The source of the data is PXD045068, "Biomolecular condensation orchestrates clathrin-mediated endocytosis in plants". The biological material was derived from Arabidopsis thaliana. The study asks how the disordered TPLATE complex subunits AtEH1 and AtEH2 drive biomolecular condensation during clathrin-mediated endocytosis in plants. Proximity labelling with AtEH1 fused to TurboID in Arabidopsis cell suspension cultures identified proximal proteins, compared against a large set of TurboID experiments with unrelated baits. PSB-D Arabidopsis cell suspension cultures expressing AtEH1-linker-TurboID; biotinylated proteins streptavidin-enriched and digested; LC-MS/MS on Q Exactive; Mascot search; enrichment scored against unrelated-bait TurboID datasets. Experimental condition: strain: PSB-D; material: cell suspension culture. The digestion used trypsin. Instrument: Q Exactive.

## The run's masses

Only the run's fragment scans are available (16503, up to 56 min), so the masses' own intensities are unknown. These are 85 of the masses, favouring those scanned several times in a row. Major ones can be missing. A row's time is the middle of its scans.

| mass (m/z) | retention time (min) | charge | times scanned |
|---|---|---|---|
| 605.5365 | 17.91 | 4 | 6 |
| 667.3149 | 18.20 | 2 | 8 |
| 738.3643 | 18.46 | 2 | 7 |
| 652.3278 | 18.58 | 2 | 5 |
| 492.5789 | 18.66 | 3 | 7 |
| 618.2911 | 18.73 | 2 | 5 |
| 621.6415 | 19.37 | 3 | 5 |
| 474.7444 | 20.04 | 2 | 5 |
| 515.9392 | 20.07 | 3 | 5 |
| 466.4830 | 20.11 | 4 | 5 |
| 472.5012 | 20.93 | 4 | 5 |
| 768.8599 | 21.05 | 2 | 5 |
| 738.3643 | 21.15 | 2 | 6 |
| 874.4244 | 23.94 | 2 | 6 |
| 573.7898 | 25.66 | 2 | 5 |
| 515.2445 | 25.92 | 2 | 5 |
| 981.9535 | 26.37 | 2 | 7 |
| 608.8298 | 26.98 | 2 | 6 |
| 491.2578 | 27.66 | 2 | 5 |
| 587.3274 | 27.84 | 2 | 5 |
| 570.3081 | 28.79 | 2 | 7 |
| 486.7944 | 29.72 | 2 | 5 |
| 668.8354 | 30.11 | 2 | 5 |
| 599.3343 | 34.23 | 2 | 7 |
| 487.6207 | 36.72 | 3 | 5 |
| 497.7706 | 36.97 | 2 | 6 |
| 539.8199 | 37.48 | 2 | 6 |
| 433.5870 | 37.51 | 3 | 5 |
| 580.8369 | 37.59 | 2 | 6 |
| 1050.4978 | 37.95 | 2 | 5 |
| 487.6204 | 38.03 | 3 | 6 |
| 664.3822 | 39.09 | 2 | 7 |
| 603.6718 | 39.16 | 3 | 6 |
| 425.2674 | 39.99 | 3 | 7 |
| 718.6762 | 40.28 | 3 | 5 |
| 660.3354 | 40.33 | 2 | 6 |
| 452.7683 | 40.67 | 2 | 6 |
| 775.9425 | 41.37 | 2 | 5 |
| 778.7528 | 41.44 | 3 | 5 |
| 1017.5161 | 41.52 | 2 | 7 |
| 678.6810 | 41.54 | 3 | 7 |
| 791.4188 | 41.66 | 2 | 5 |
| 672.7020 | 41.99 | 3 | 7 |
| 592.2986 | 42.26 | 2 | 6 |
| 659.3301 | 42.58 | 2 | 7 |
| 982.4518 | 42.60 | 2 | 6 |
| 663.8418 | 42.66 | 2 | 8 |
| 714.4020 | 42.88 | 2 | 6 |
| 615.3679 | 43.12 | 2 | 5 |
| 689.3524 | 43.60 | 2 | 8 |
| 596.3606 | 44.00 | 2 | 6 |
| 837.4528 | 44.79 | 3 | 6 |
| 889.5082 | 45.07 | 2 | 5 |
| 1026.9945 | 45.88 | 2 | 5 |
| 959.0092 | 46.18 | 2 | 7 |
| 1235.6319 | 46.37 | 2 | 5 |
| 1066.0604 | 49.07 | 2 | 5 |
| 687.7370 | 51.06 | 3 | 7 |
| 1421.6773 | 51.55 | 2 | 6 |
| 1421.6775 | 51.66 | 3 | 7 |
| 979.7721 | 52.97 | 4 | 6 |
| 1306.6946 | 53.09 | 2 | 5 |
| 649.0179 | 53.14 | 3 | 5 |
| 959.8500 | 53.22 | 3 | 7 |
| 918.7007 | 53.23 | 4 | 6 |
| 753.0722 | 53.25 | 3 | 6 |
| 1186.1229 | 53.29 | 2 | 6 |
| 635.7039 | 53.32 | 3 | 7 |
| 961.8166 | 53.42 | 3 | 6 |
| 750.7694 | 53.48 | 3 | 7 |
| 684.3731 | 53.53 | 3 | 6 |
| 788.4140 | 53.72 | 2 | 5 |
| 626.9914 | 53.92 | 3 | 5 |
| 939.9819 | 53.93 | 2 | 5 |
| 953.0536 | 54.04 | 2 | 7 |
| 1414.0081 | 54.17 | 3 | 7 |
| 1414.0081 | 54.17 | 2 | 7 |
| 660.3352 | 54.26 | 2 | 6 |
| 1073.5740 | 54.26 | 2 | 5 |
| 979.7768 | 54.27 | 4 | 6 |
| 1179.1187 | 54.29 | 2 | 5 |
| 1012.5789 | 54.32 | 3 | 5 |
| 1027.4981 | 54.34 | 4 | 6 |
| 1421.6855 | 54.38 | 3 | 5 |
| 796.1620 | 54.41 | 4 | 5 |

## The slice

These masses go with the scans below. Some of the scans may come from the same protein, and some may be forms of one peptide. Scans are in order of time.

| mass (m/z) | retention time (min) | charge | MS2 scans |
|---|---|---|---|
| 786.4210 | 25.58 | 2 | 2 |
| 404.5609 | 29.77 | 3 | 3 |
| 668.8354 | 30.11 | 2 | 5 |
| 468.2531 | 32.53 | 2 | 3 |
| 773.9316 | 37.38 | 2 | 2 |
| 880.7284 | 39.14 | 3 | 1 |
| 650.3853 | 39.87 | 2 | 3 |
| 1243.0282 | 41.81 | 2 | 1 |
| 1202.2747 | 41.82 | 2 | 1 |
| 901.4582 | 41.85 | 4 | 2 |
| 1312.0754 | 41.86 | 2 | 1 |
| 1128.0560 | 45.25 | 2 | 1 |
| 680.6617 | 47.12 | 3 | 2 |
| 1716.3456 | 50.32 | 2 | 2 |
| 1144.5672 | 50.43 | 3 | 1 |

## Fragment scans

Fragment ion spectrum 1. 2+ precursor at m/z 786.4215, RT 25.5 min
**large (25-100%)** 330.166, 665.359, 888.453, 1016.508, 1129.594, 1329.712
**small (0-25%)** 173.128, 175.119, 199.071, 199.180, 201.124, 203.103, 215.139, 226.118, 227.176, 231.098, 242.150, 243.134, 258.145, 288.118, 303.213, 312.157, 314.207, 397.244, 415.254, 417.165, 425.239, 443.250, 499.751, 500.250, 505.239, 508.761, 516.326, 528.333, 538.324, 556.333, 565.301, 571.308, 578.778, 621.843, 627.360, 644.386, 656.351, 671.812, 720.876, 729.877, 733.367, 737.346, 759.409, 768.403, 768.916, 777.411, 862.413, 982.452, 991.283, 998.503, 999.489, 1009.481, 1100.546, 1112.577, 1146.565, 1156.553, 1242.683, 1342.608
What each peak is: y1 (175.119) | y2 (303.213) | y4 (516.326) | y5 (644.386) | y6 (759.409) | y7 (888.453) | y8 (1016.508) | y8^2+ (508.761) | y9 (1129.594) | y9^2+ (565.301) | y10 (1242.683) | y10^2+ (621.843) | y11 (1329.712) | y11^2+ (665.359) | y12^2+ (729.877) | b2 (243.134) | b3 (330.166) | b4 (443.250) | b5 (556.333) | y5-NH3 (627.360) | y8-H2O (998.503) | y8-NH3 (999.489) | y8-H2O^2+ (499.751) | y8-NH3^2+ (500.250) | y9-NH3 (1112.577) | y11-H2O^2+ (656.351) | y12-H2O^2+ (720.876) | b3-H2O (312.157) | b4-H2O (425.239) | b5-H2O (538.324) | a2 (215.139) | a4 (415.254) | parent-H2O^2+ (777.411) | internal-SL-CO (173.128) | internal-LI-CO (199.180) | internal-SL (201.124) | internal-LI (227.176) | internal-IQ (242.150) | internal-SLI (314.207)
Call: IESLIQEDQNVKR
Est. probability: 0.99
Source protein: Dynamin-2B (DRP2B, Q9LQ55) (or a close relative)

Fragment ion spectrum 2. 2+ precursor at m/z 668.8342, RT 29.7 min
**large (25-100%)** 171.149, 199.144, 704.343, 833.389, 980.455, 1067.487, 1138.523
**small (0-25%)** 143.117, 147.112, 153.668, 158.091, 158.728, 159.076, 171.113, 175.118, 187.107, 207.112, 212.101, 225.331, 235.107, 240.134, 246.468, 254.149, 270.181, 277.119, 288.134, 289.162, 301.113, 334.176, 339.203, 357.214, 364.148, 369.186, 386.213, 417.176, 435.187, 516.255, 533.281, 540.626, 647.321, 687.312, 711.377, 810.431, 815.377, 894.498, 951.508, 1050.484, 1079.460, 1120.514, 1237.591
What each peak is: y1 (175.118) | y2 (289.162) | y3 (386.213) | y4 (533.281) | y5 (647.321) | y6 (704.343) | y7 (833.389) | y8 (980.455) | y9 (1067.487) | y10 (1138.523) | y11 (1237.591) | b2 (199.144) | b3 (270.181) | b4 (357.214) | y1-NH3 (158.091) | y3-NH3 (369.186) | y4-NH3 (516.255) | y7-H2O (815.377) | y10-H2O (1120.514) | b4-H2O (339.203) | a2 (171.149) | internal-VA-CO (143.117) | internal-AS (159.076) | internal-VA (171.113) | internal-SF-CO (207.112) | internal-PN (212.101) | internal-SF (235.107) | internal-FE (277.119) | internal-EGN (301.113) | internal-SFE (364.148) | internal-ASFE (435.187)
Call: VVASFEGNFPNR
Est. probability: 0.99
Source protein: Dynamin-2B (DRP2B, Q9LQ55) (or a close relative)

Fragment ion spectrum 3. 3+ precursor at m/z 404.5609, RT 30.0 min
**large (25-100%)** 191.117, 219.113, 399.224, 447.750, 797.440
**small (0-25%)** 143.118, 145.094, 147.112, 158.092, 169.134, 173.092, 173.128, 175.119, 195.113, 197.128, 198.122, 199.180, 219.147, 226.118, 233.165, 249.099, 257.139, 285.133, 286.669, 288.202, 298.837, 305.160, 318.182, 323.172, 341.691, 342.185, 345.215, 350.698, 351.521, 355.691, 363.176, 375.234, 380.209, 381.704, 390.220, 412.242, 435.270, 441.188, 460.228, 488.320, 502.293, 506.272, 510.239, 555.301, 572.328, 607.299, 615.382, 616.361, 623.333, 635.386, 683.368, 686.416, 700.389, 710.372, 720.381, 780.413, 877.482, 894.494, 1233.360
What each peak is: y1 (175.119) | y2 (288.202) | y3 (435.270) | y4 (572.328) | y4^2+ (286.669) | y5 (700.389) | y5^2+ (350.698) | y6 (797.440) | y6^2+ (399.224) | y7 (894.494) | y7^2+ (447.750) | y7^3+ (298.837) | b2 (219.113) | b3 (318.182) | y1-NH3 (158.092) | y4-NH3 (555.301) | y5-NH3 (683.368) | y5-NH3^2+ (342.185) | y6-NH3 (780.413) | a2 (191.117) | internal-VP-CO (169.134) | internal-PP (195.113) | internal-VP (197.128) | internal-PQ-CO (198.122) | internal-PQ (226.118) | internal-HF-CO (257.139) | internal-HF (285.133) | internal-PPQ (323.172) | internal-PQH (363.176) | internal-PPQH (460.228) | internal-PPQHF (607.299) | internal-PQHFI (623.333) | internal-PPQHFI (720.381)
Call: AFVPPQHFIR
Est. probability: 0.99
Source protein: Dynamin-2B (DRP2B, Q9LQ55) (or a close relative)

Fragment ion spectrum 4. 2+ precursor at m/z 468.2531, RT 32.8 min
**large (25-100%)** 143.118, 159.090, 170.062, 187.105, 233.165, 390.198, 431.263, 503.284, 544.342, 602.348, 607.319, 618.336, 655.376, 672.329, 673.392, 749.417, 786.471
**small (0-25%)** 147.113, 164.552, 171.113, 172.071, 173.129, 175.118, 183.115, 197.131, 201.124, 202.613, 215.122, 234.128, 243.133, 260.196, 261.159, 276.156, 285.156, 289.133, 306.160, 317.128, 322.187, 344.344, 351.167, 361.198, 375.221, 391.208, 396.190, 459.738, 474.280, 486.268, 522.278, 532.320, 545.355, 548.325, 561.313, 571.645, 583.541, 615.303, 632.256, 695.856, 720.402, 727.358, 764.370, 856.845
What each peak is: y1 (147.113) | y2 (276.156) | y3 (390.198) | y4 (503.284) | y5 (602.348) | y6 (749.417) | a2 (306.160) | parent-NH3^2+ (459.738) | immonium W (159.090)
Call: WFVLNEK
Est. probability: 0.99
Source protein: Dynamin-2B (DRP2B, Q9LQ55) (or a close relative)
Probable co-eluting peptide: FLEIGNLK, charge 2, m/z 467.27; its peaks: y2 (260.196) | b2 (261.159) | y4 (431.263) | y5 (544.342) | y6 (673.392) | y7 (786.471)

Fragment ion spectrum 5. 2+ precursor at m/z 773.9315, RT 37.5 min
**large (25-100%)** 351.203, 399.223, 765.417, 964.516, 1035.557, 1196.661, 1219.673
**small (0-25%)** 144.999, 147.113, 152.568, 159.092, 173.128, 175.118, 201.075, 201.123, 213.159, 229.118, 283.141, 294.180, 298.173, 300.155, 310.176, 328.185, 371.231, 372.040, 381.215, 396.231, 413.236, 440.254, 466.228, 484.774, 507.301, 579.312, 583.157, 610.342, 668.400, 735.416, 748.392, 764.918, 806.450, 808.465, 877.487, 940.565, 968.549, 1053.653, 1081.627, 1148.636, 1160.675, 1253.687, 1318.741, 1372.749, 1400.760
What each peak is: nothing assigned
Call: no reliable match

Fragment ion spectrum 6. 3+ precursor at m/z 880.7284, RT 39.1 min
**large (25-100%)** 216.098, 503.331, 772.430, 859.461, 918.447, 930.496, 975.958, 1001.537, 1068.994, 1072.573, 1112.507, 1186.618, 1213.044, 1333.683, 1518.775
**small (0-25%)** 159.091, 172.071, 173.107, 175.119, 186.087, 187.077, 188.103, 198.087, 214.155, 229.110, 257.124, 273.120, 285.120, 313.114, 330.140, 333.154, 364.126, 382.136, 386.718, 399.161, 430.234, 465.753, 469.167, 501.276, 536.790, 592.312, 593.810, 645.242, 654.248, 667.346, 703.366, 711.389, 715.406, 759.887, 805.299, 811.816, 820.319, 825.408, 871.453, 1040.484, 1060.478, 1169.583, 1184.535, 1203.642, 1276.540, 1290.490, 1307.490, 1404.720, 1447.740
What each peak is: y1 (175.119) | y4 (503.331) | y6 (715.406) | y7 (772.430) | y7^2+ (386.718) | y8 (859.461) | y8^2+ (430.234) | y9 (930.496) | y9^2+ (465.753) | y10 (1001.537) | y10^2+ (501.276) | y11 (1072.573) | y11^2+ (536.790) | y12 (1186.618) | y12^2+ (593.810) | y13 (1333.683) | y13^2+ (667.346) | y14 (1404.720) | y15 (1518.775) | y15^2+ (759.887) | y16^2+ (825.408) | y17^2+ (918.447) | y18^2+ (975.958) | y19^2+ (1040.484) | y20^2+ (1068.994) | y21^2+ (1112.507) | y23^2+ (1184.535) | y24^2+ (1213.044) | b2 (216.098) | b3 (273.120) | b4 (330.140) | b9 (805.299) | b13 (1307.490) | y12-NH3 (1169.583) | y20-NH3^2+ (1060.478) | b2-H2O (198.087) | b4-NH3 (313.114) | b5-H2O (399.161) | a2 (188.103) | internal-NG (172.071) | internal-NA (186.087) | internal-NAA (257.124) | internal-NAF (333.154) | immonium W (159.091)
Call: TNGGSSGEDWMNAFNAAASGPDSLKR
Est. probability: 0.99
Source protein: Dynamin-2B (DRP2B, Q9LQ55)

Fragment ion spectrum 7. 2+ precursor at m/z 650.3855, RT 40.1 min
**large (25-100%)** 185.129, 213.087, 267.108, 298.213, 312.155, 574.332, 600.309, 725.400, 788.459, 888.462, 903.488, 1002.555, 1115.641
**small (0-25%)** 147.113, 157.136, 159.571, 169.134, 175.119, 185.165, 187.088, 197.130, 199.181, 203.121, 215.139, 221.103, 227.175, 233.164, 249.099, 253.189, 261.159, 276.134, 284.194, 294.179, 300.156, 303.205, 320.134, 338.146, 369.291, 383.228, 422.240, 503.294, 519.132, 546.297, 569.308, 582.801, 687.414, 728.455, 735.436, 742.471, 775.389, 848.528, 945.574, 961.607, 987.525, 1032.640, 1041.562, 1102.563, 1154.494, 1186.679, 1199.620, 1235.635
What each peak is: y1 (175.119) | y4 (503.294) | y5 (574.332) | y6 (687.414) | y7 (788.459) | y8 (903.488) | y9 (1002.555) | y10 (1115.641) | y11 (1186.679) | b2 (185.129) | b3 (298.213) | a2 (157.136) | internal-TL-H2O (197.130) | internal-TL (215.139) | internal-ALV (284.194)
Call: IALVDTLASQIR
Est. probability: 0.99
Source protein: Dynamin-2B (DRP2B, Q9LQ55) (or a close relative)

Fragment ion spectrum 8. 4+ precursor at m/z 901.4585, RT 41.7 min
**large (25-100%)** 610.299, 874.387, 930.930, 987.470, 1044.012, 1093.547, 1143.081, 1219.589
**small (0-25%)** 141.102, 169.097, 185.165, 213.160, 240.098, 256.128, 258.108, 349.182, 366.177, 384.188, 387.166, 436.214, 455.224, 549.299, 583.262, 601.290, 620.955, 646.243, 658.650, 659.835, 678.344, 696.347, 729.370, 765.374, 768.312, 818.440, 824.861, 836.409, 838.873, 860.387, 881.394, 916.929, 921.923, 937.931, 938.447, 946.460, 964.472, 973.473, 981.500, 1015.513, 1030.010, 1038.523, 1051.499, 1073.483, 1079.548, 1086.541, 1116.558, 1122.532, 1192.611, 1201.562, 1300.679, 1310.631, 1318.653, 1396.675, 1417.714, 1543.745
What each peak is: y3 (349.182) | y4 (436.214) | y5 (549.299) | y6 (678.344) | y7 (765.374) | y8 (836.409) | y9 (964.472) | y10 (1051.499) | y11 (1122.532) | y12 (1219.589) | y12^2+ (610.299) | y13 (1318.653) | y13^2+ (659.835) | y14 (1417.714) | b2 (213.160) | b15^2+ (838.873) | b16^2+ (874.387) | b16^3+ (583.262) | b17^2+ (930.930) | b17^3+ (620.955) | b18^2+ (987.470) | b18^3+ (658.650) | b19^2+ (1044.012) | b19^3+ (696.347) | b20^2+ (1093.547) | b20^3+ (729.370) | b21^2+ (1143.081) | b22^2+ (1192.611) | y9-H2O (946.460) | y12-H2O^2+ (601.290) | b17-H2O^2+ (921.923) | a2 (185.165) | internal-PA-CO (141.102) | internal-PA (169.097) | internal-PAS (256.128) | internal-PASQ (384.188) | internal-PASQA (455.224)
Call: IVDESMIGEHAQHNDAILLVVVPASQASEISSSR
Est. probability: 0.99
Source protein: a variant or close relative of Dynamin-2B (DRP2B, Q9LQ55)
Probable co-eluting peptide: EQFSDGVGYSWIDGLK, charge 2, m/z 900.93; its peaks: b2 (258.108) | y7 (818.440) | y8 (981.500) | y9 (1038.523) | y13 (1396.675) | y14 (1543.745)

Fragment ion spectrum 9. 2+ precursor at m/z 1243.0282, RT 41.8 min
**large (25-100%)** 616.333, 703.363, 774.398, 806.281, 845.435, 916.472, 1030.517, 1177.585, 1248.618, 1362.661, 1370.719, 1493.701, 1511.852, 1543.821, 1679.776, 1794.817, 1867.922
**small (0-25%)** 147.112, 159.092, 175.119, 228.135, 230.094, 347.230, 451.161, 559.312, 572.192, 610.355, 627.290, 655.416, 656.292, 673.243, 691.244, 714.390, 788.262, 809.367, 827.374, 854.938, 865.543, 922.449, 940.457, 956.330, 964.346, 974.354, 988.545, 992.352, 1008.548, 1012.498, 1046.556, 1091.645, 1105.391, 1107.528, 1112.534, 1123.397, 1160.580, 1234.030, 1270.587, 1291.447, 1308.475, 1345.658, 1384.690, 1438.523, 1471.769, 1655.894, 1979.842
What each peak is: y1 (147.112) | y3 (347.230) | y5 (559.312) | y6 (616.333) | y7 (703.363) | y8 (774.398) | y9 (845.435) | y10 (916.472) | y11 (1030.517) | y12 (1177.585) | y13 (1248.618) | y14 (1362.661) | y15 (1493.701) | y16 (1679.776) | y17 (1794.817) | b8 (691.244) | b9 (806.281) | b10 (992.352) | b11 (1123.397) | b13 (1308.475) | y11-H2O (1012.498) | b8-H2O (673.243) | b9-H2O (788.262) | b10-H2O (974.354) | b11-H2O (1105.391) | b13-NH3 (1291.447) | b14-NH3 (1438.523) | parent-H2O^2+ (1234.030) | immonium W (159.092)
Call: TN[Deamidated]GGSSGEDWMNAFNAAASGPDSLK
Est. probability: 0.90
Source protein: Dynamin-2B (DRP2B, Q9LQ55)

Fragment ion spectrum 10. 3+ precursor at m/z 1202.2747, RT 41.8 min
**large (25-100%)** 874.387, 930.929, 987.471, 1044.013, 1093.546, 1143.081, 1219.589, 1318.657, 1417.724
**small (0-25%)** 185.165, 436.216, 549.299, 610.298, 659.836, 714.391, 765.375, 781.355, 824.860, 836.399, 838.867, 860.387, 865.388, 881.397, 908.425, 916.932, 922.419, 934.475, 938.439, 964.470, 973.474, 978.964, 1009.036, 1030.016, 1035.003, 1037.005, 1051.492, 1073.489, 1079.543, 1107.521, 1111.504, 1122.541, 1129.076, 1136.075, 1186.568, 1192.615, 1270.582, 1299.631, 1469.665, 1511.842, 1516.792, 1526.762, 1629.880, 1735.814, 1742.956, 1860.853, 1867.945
What each peak is: y4 (436.216) | y5 (549.299) | y7 (765.375) | y8 (836.399) | y9 (964.470) | y10 (1051.492) | y11 (1122.541) | y12 (1219.589) | y12^2+ (610.298) | y13 (1318.657) | y13^2+ (659.836) | y14 (1417.724) | y15 (1516.792) | y16 (1629.880) | y17 (1742.956) | a2 (185.165)
Call: IVDDSM[Oxidation]IGEHAQHNDAILLVVVPASQASEISSSR
Est. probability: 0.90
Source protein: Dynamin-2B (DRP2B, Q9LQ55)

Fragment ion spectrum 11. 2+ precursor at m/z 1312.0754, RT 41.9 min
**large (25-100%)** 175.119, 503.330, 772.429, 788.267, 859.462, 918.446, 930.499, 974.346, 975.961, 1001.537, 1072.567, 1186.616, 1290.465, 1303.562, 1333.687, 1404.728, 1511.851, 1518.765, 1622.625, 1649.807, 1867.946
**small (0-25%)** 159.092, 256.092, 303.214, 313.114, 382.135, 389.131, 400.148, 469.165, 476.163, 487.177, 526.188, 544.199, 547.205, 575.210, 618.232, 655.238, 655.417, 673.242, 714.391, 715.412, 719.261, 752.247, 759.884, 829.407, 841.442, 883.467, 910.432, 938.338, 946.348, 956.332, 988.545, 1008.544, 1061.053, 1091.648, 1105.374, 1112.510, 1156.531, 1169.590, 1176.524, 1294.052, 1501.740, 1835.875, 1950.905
Relative to scan 6, the neutral mass is about 17.03 Da lighter. Recurring here: scan 6's y12, y13, y14, y15, y15^2+, y17^2+, y18^2+ and y21^2+. Shifted by that mass: that scan's b3 to 256.092, b4 to 313.114, b9 to 788.267, b13 to 1290.465.
What each peak is: y1 (175.119) | y2 (303.214) | y4 (503.330) | y6 (715.412) | y7 (772.429) | y8 (859.462) | y9 (930.499) | y10 (1001.537) | y11 (1072.567) | y12 (1186.616) | y13 (1333.687) | y14 (1404.728) | y15 (1518.765) | y15^2+ (759.884) | y16 (1649.807) | y17 (1835.875) | y17^2+ (918.446) | y18 (1950.905) | y18^2+ (975.961) | y21^2+ (1112.510) | b3 (256.092) | b4 (313.114) | b5 (400.148) | b6 (487.177) | b7 (544.199) | b8 (673.242) | b9 (788.267) | b10 (974.346) | b13 (1290.465) | b16 (1622.625) | y8-H2O (841.442) | y12-NH3 (1169.590) | y15-NH3 (1501.740) | b5-H2O (382.135) | b6-H2O (469.165) | b7-H2O (526.188) | b8-H2O (655.238) | b10-H2O (956.332) | a10 (946.348) | parent-NH3^2+ (1303.562) | internal-SGED (389.131) | immonium W (159.092)
Call: TN[Ammonia-loss]GGSSGEDWMNAFNAAASGPDSLKR
Est. probability: 0.70
Source protein: Dynamin-2B (DRP2B, Q9LQ55), if the peptide is right

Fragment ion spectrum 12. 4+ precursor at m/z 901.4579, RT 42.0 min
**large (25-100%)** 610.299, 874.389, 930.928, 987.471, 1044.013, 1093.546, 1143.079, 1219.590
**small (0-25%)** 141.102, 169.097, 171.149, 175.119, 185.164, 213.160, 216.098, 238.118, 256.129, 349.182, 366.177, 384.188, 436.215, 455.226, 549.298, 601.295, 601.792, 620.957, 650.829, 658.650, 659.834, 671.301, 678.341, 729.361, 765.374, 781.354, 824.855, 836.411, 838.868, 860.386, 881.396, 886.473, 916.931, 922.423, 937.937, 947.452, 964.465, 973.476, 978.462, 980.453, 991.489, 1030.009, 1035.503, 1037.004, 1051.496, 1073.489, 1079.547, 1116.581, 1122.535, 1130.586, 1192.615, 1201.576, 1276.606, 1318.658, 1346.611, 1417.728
The same precursor as scan 8 and at about the same time. Shared peaks include that scan's y9, y10, y11, y12, y12^2+, y13, y13^2+ and y14.
What each peak is: y1 (175.119) | y3 (349.182) | y4 (436.215) | y5 (549.298) | y6 (678.341) | y7 (765.374) | y8 (836.411) | y9 (964.465) | y10 (1051.496) | y11 (1122.535) | y12 (1219.590) | y12^2+ (610.299) | y13 (1318.658) | y13^2+ (659.834) | y14 (1417.728) | b2 (213.160) | b14^2+ (781.354) | b15^2+ (838.868) | b16^2+ (874.389) | b17^2+ (930.928) | b17^3+ (620.957) | b18^2+ (987.471) | b18^3+ (658.650) | b19^2+ (1044.013) | b20^2+ (1093.546) | b20^3+ (729.361) | b21^2+ (1143.079) | b22^2+ (1192.615) | y12-H2O (1201.576) | y12-H2O^2+ (601.295) | y13-H2O^2+ (650.829) | b17-NH3^2+ (922.423) | b18-H2O^2+ (978.462) | b19-NH3^2+ (1035.503) | a2 (185.164) | internal-PA-CO (141.102) | internal-PA (169.097) | internal-SQ (216.098) | internal-PAS-H2O (238.118) | internal-PAS (256.129) | internal-PASQ (384.188) | internal-PASQA (455.226)
Call: IVDESMIGEHAQHNDAILLVVVPASQASEISSSR
Est. probability: 0.99
Source protein: a variant or close relative of Dynamin-2B (DRP2B, Q9LQ55)

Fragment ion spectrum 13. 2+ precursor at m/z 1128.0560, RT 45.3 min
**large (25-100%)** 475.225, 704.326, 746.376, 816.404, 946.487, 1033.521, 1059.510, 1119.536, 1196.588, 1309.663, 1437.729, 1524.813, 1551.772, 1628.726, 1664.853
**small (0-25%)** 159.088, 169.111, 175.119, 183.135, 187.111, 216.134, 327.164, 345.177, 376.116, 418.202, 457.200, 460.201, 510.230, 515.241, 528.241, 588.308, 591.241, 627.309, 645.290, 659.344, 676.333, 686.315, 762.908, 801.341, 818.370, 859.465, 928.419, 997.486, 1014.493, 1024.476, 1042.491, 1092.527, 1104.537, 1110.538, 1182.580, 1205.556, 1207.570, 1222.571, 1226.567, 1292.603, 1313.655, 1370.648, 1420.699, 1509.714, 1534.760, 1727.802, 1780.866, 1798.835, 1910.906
What each peak is: y1 (175.119) | y3 (418.202) | y4 (475.225) | y5 (588.308) | y6 (659.344) | y7 (746.376) | y8 (859.465) | y9 (946.487) | y10 (1033.521) | y11 (1196.588) | y12 (1309.663) | y13 (1437.729) | y14 (1551.772) | y15 (1664.853) | y17 (1910.906) | b2 (216.134) | b3 (345.177) | b4 (460.201) | b5 (591.241) | b6 (704.326) | b7 (818.370) | b9 (1059.510) | b10 (1222.571) | b13 (1509.714) | b16 (1780.866) | y13-NH3 (1420.699) | y14-NH3 (1534.760) | b3-H2O (327.164) | b6-H2O (686.315) | b7-NH3 (801.341) | b8-H2O (928.419) | b9-NH3 (1042.491) | b10-NH3 (1205.556) | a6 (676.333) | parent-NH3^2+ (1119.536) | internal-EDM (376.116)
Call: SKEDMLNQLYSSISAIGNER
Est. probability: 0.99
Source protein: Dynamin-2B (DRP2B, Q9LQ55)
Probable co-eluting peptide: AAEGGAAVEEYDYLPFFYSR, charge 2, m/z 1128.01; its peaks: b6 (457.200) | b7 (528.241) | b8 (627.309) | y6 (816.404) | y9 (1207.570) | y12 (1628.726) | y14 (1798.835)

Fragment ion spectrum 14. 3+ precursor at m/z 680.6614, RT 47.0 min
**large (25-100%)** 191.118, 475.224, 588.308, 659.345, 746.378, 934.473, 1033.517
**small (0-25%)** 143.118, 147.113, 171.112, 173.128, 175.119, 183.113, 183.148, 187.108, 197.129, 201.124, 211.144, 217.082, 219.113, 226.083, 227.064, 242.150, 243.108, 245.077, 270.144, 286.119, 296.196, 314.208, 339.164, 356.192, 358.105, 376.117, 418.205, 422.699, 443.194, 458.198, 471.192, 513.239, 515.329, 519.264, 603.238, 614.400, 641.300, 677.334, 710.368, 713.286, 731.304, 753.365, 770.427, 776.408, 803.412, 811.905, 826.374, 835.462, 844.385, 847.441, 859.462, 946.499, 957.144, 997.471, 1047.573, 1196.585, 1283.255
Against scan 13, this peptide measures about 215.14 Da lighter. The peaks in common include that scan's y4, y5, y6, y7, y8, y9, y10 and y11. Moved by the same mass: scan 13's b7 to 603.238 (b5 here), b9 to 844.385 (b7 here).
What each peak is: y1 (175.119) | y3 (418.205) | y4 (475.224) | y5 (588.308) | y6 (659.345) | y7 (746.378) | y8 (859.462) | y9 (946.499) | y10 (1033.517) | y11 (1196.585) | b2 (245.077) | b3 (376.117) | b5 (603.238) | b6 (731.304) | b7 (844.385) | y4-NH3 (458.198) | y13-H2O^2+ (710.368) | b2-H2O (227.064) | b3-H2O (358.105) | b4-H2O (471.192) | b6-H2O (713.286) | b7-H2O (826.374) | a2 (217.082) | internal-IG-CO (143.118) | internal-IG (171.112) | internal-SI-CO (173.128) | internal-SI-H2O (183.113) | internal-SI (201.124) | internal-QL (242.150) | internal-NQ (243.108) | internal-LNQ (356.192)
Call: EDMLNQLYSSISAIGNER
Est. probability: 0.99
Source protein: Dynamin-2B (DRP2B, Q9LQ55) (or a close relative)

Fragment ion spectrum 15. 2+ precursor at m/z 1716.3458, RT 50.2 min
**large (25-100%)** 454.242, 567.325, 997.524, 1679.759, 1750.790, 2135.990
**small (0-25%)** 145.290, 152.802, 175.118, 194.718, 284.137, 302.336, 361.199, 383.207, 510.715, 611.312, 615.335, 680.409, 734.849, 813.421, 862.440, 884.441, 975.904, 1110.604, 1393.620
What each peak is: y1 (175.118) | y2 (361.199) | y7 (862.440) | y13 (1393.620) | y16 (1679.759) | y17 (1750.790) | b7 (813.421) | b8 (884.441) | b9 (997.524) | b10 (1110.604) | internal-PW (284.137) | internal-PWV (383.207) | internal-PWVA (454.242) | internal-PWVAL (567.325) | internal-PWVALI (680.409)
Call: TTDIPWVALIGQSVSIASAQSGGSENSLETAWR
Est. probability: 0.90
Source protein: Dynamin-2B (DRP2B, Q9LQ55)

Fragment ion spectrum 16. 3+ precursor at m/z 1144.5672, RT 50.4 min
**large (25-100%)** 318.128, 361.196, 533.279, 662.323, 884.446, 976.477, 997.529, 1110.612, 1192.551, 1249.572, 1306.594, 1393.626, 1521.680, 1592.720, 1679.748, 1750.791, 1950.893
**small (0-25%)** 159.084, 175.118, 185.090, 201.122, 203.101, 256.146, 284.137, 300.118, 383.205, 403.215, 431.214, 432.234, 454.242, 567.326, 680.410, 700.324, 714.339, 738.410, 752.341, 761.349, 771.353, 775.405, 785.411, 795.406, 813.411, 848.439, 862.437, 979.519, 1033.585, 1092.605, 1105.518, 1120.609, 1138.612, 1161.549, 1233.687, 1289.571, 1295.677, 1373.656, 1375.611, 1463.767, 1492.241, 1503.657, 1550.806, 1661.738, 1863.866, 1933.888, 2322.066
The same neutral mass as scan 15, in a different charge state and at about the same time. Recurring here: scan 15's b9, b10, y1, y2, y7, y13, y16 and y17.
What each peak is: y1 (175.118) | y2 (361.196) | y3 (432.234) | y4 (533.279) | y5 (662.323) | y6 (775.405) | y7 (862.437) | y8 (976.477) | y9 (1105.518) | y10 (1192.551) | y11 (1249.572) | y12 (1306.594) | y13 (1393.626) | y14 (1521.680) | y14^2+ (761.349) | y15 (1592.720) | y16 (1679.748) | y17 (1750.791) | y18 (1863.866) | y19 (1950.893) | y23 (2322.066) | y23^2+ (1161.549) | b2 (203.101) | b3 (318.128) | b4 (431.214) | b6 (714.339) | b7 (813.411) | b8 (884.446) | b9 (997.529) | b10 (1110.612) | b12 (1295.677) | y12-NH3 (1289.571) | y13-H2O (1375.611) | y14-H2O (1503.657) | y14-H2O^2+ (752.341) | y16-H2O (1661.738) | y19-NH3 (1933.888) | y29-H2O^2+ (1492.241) | b2-H2O (185.090) | b3-H2O (300.118) | b7-H2O (795.406) | b9-H2O (979.519) | b10-H2O (1092.605) | b14-H2O (1463.767) | b15-H2O (1550.806) | a4 (403.215) | a7 (785.411) | internal-SI (201.122) | internal-PW (284.137) | internal-PWV (383.205) | internal-PWVA (454.242) | internal-PWVAL (567.326) | internal-PWVALI (680.410)
Call: TTDIPWVALIGQSVSIASAQSGGSENSLETAWR
Est. probability: 0.90
Source protein: Dynamin-2B (DRP2B, Q9LQ55)

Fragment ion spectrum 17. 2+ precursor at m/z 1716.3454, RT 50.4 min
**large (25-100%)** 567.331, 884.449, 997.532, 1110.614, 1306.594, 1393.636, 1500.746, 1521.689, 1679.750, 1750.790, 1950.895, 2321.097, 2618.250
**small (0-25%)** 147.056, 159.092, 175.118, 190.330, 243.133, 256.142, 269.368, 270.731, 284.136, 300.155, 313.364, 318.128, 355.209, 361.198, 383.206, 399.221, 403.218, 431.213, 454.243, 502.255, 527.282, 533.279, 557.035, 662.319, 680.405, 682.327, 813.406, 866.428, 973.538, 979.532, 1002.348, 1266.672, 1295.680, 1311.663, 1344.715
Same precursor as scan 15 and at about the same time. Shared peaks include scan 15's b8, b9, b10, y1, y2, y13, y16 and y17.
What each peak is: y1 (175.118) | y2 (361.198) | y4 (533.279) | y5 (662.319) | y12 (1306.594) | y13 (1393.636) | y14 (1521.689) | y16 (1679.750) | y17 (1750.790) | y19 (1950.895) | b3 (318.128) | b4 (431.213) | b7 (813.406) | b8 (884.449) | b9 (997.532) | b10 (1110.614) | b12 (1295.680) | b8-H2O (866.428) | b9-H2O (979.532) | a4 (403.218) | internal-LE (243.133) | internal-PW-CO (256.142) | internal-PW (284.136) | internal-PWV (383.206) | internal-PWVA (454.243) | internal-PWVALI (680.405) | immonium W (159.092)
Call: TTDIPWVALIGQSVSIASAQSGGSENSLETAWR
Est. probability: 0.90
Source protein: Dynamin-2B (DRP2B, Q9LQ55)

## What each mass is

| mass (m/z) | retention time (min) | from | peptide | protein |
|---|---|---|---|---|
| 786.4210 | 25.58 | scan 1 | IESLIQEDQNVKR | DRP2B (or a close relative) |
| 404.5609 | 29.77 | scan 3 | AFVPPQHFIR | DRP2B (or a close relative) |
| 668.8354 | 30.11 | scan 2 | VVASFEGNFPNR | DRP2B (or a close relative) |
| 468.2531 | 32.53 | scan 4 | WFVLNEK | DRP2B (or a close relative) |
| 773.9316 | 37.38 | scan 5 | unknown | - |
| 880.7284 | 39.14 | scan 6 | TNGGSSGEDWMNAFNAAASGPDSLKR | DRP2B |
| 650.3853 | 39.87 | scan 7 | IALVDTLASQIR | DRP2B (or a close relative) |
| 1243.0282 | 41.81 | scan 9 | TN[Deamidated]GGSSGEDWMNAFNAAASGPDSLK | DRP2B |
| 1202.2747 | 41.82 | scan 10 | IVDDSM[Oxidation]IGEHAQHNDAILLVVVPASQASEISSSR | DRP2B |
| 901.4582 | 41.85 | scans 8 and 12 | IVDESMIGEHAQHNDAILLVVVPASQASEISSSR | a variant or close relative of DRP2B |
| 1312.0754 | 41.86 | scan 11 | TN[Ammonia-loss]GGSSGEDWMNAFNAAASGPDSLKR (uncertain) | DRP2B, if the peptide is right |
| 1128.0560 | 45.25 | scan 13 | SKEDMLNQLYSSISAIGNER | DRP2B |
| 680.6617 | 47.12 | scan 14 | EDMLNQLYSSISAIGNER | DRP2B (or a close relative) |
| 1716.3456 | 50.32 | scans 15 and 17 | TTDIPWVALIGQSVSIASAQSGGSENSLETAWR | DRP2B |
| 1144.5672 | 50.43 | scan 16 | TTDIPWVALIGQSVSIASAQSGGSENSLETAWR | DRP2B |

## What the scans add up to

- Scans 1, 2, 3, 4, 6, 7, 8, 9, 10, 12, 13, 14, 15, 16 and 17: 12 peptides of Dynamin-2B (DRP2B, Q9LQ55) or of its close relatives. Scan 11 may belong here too.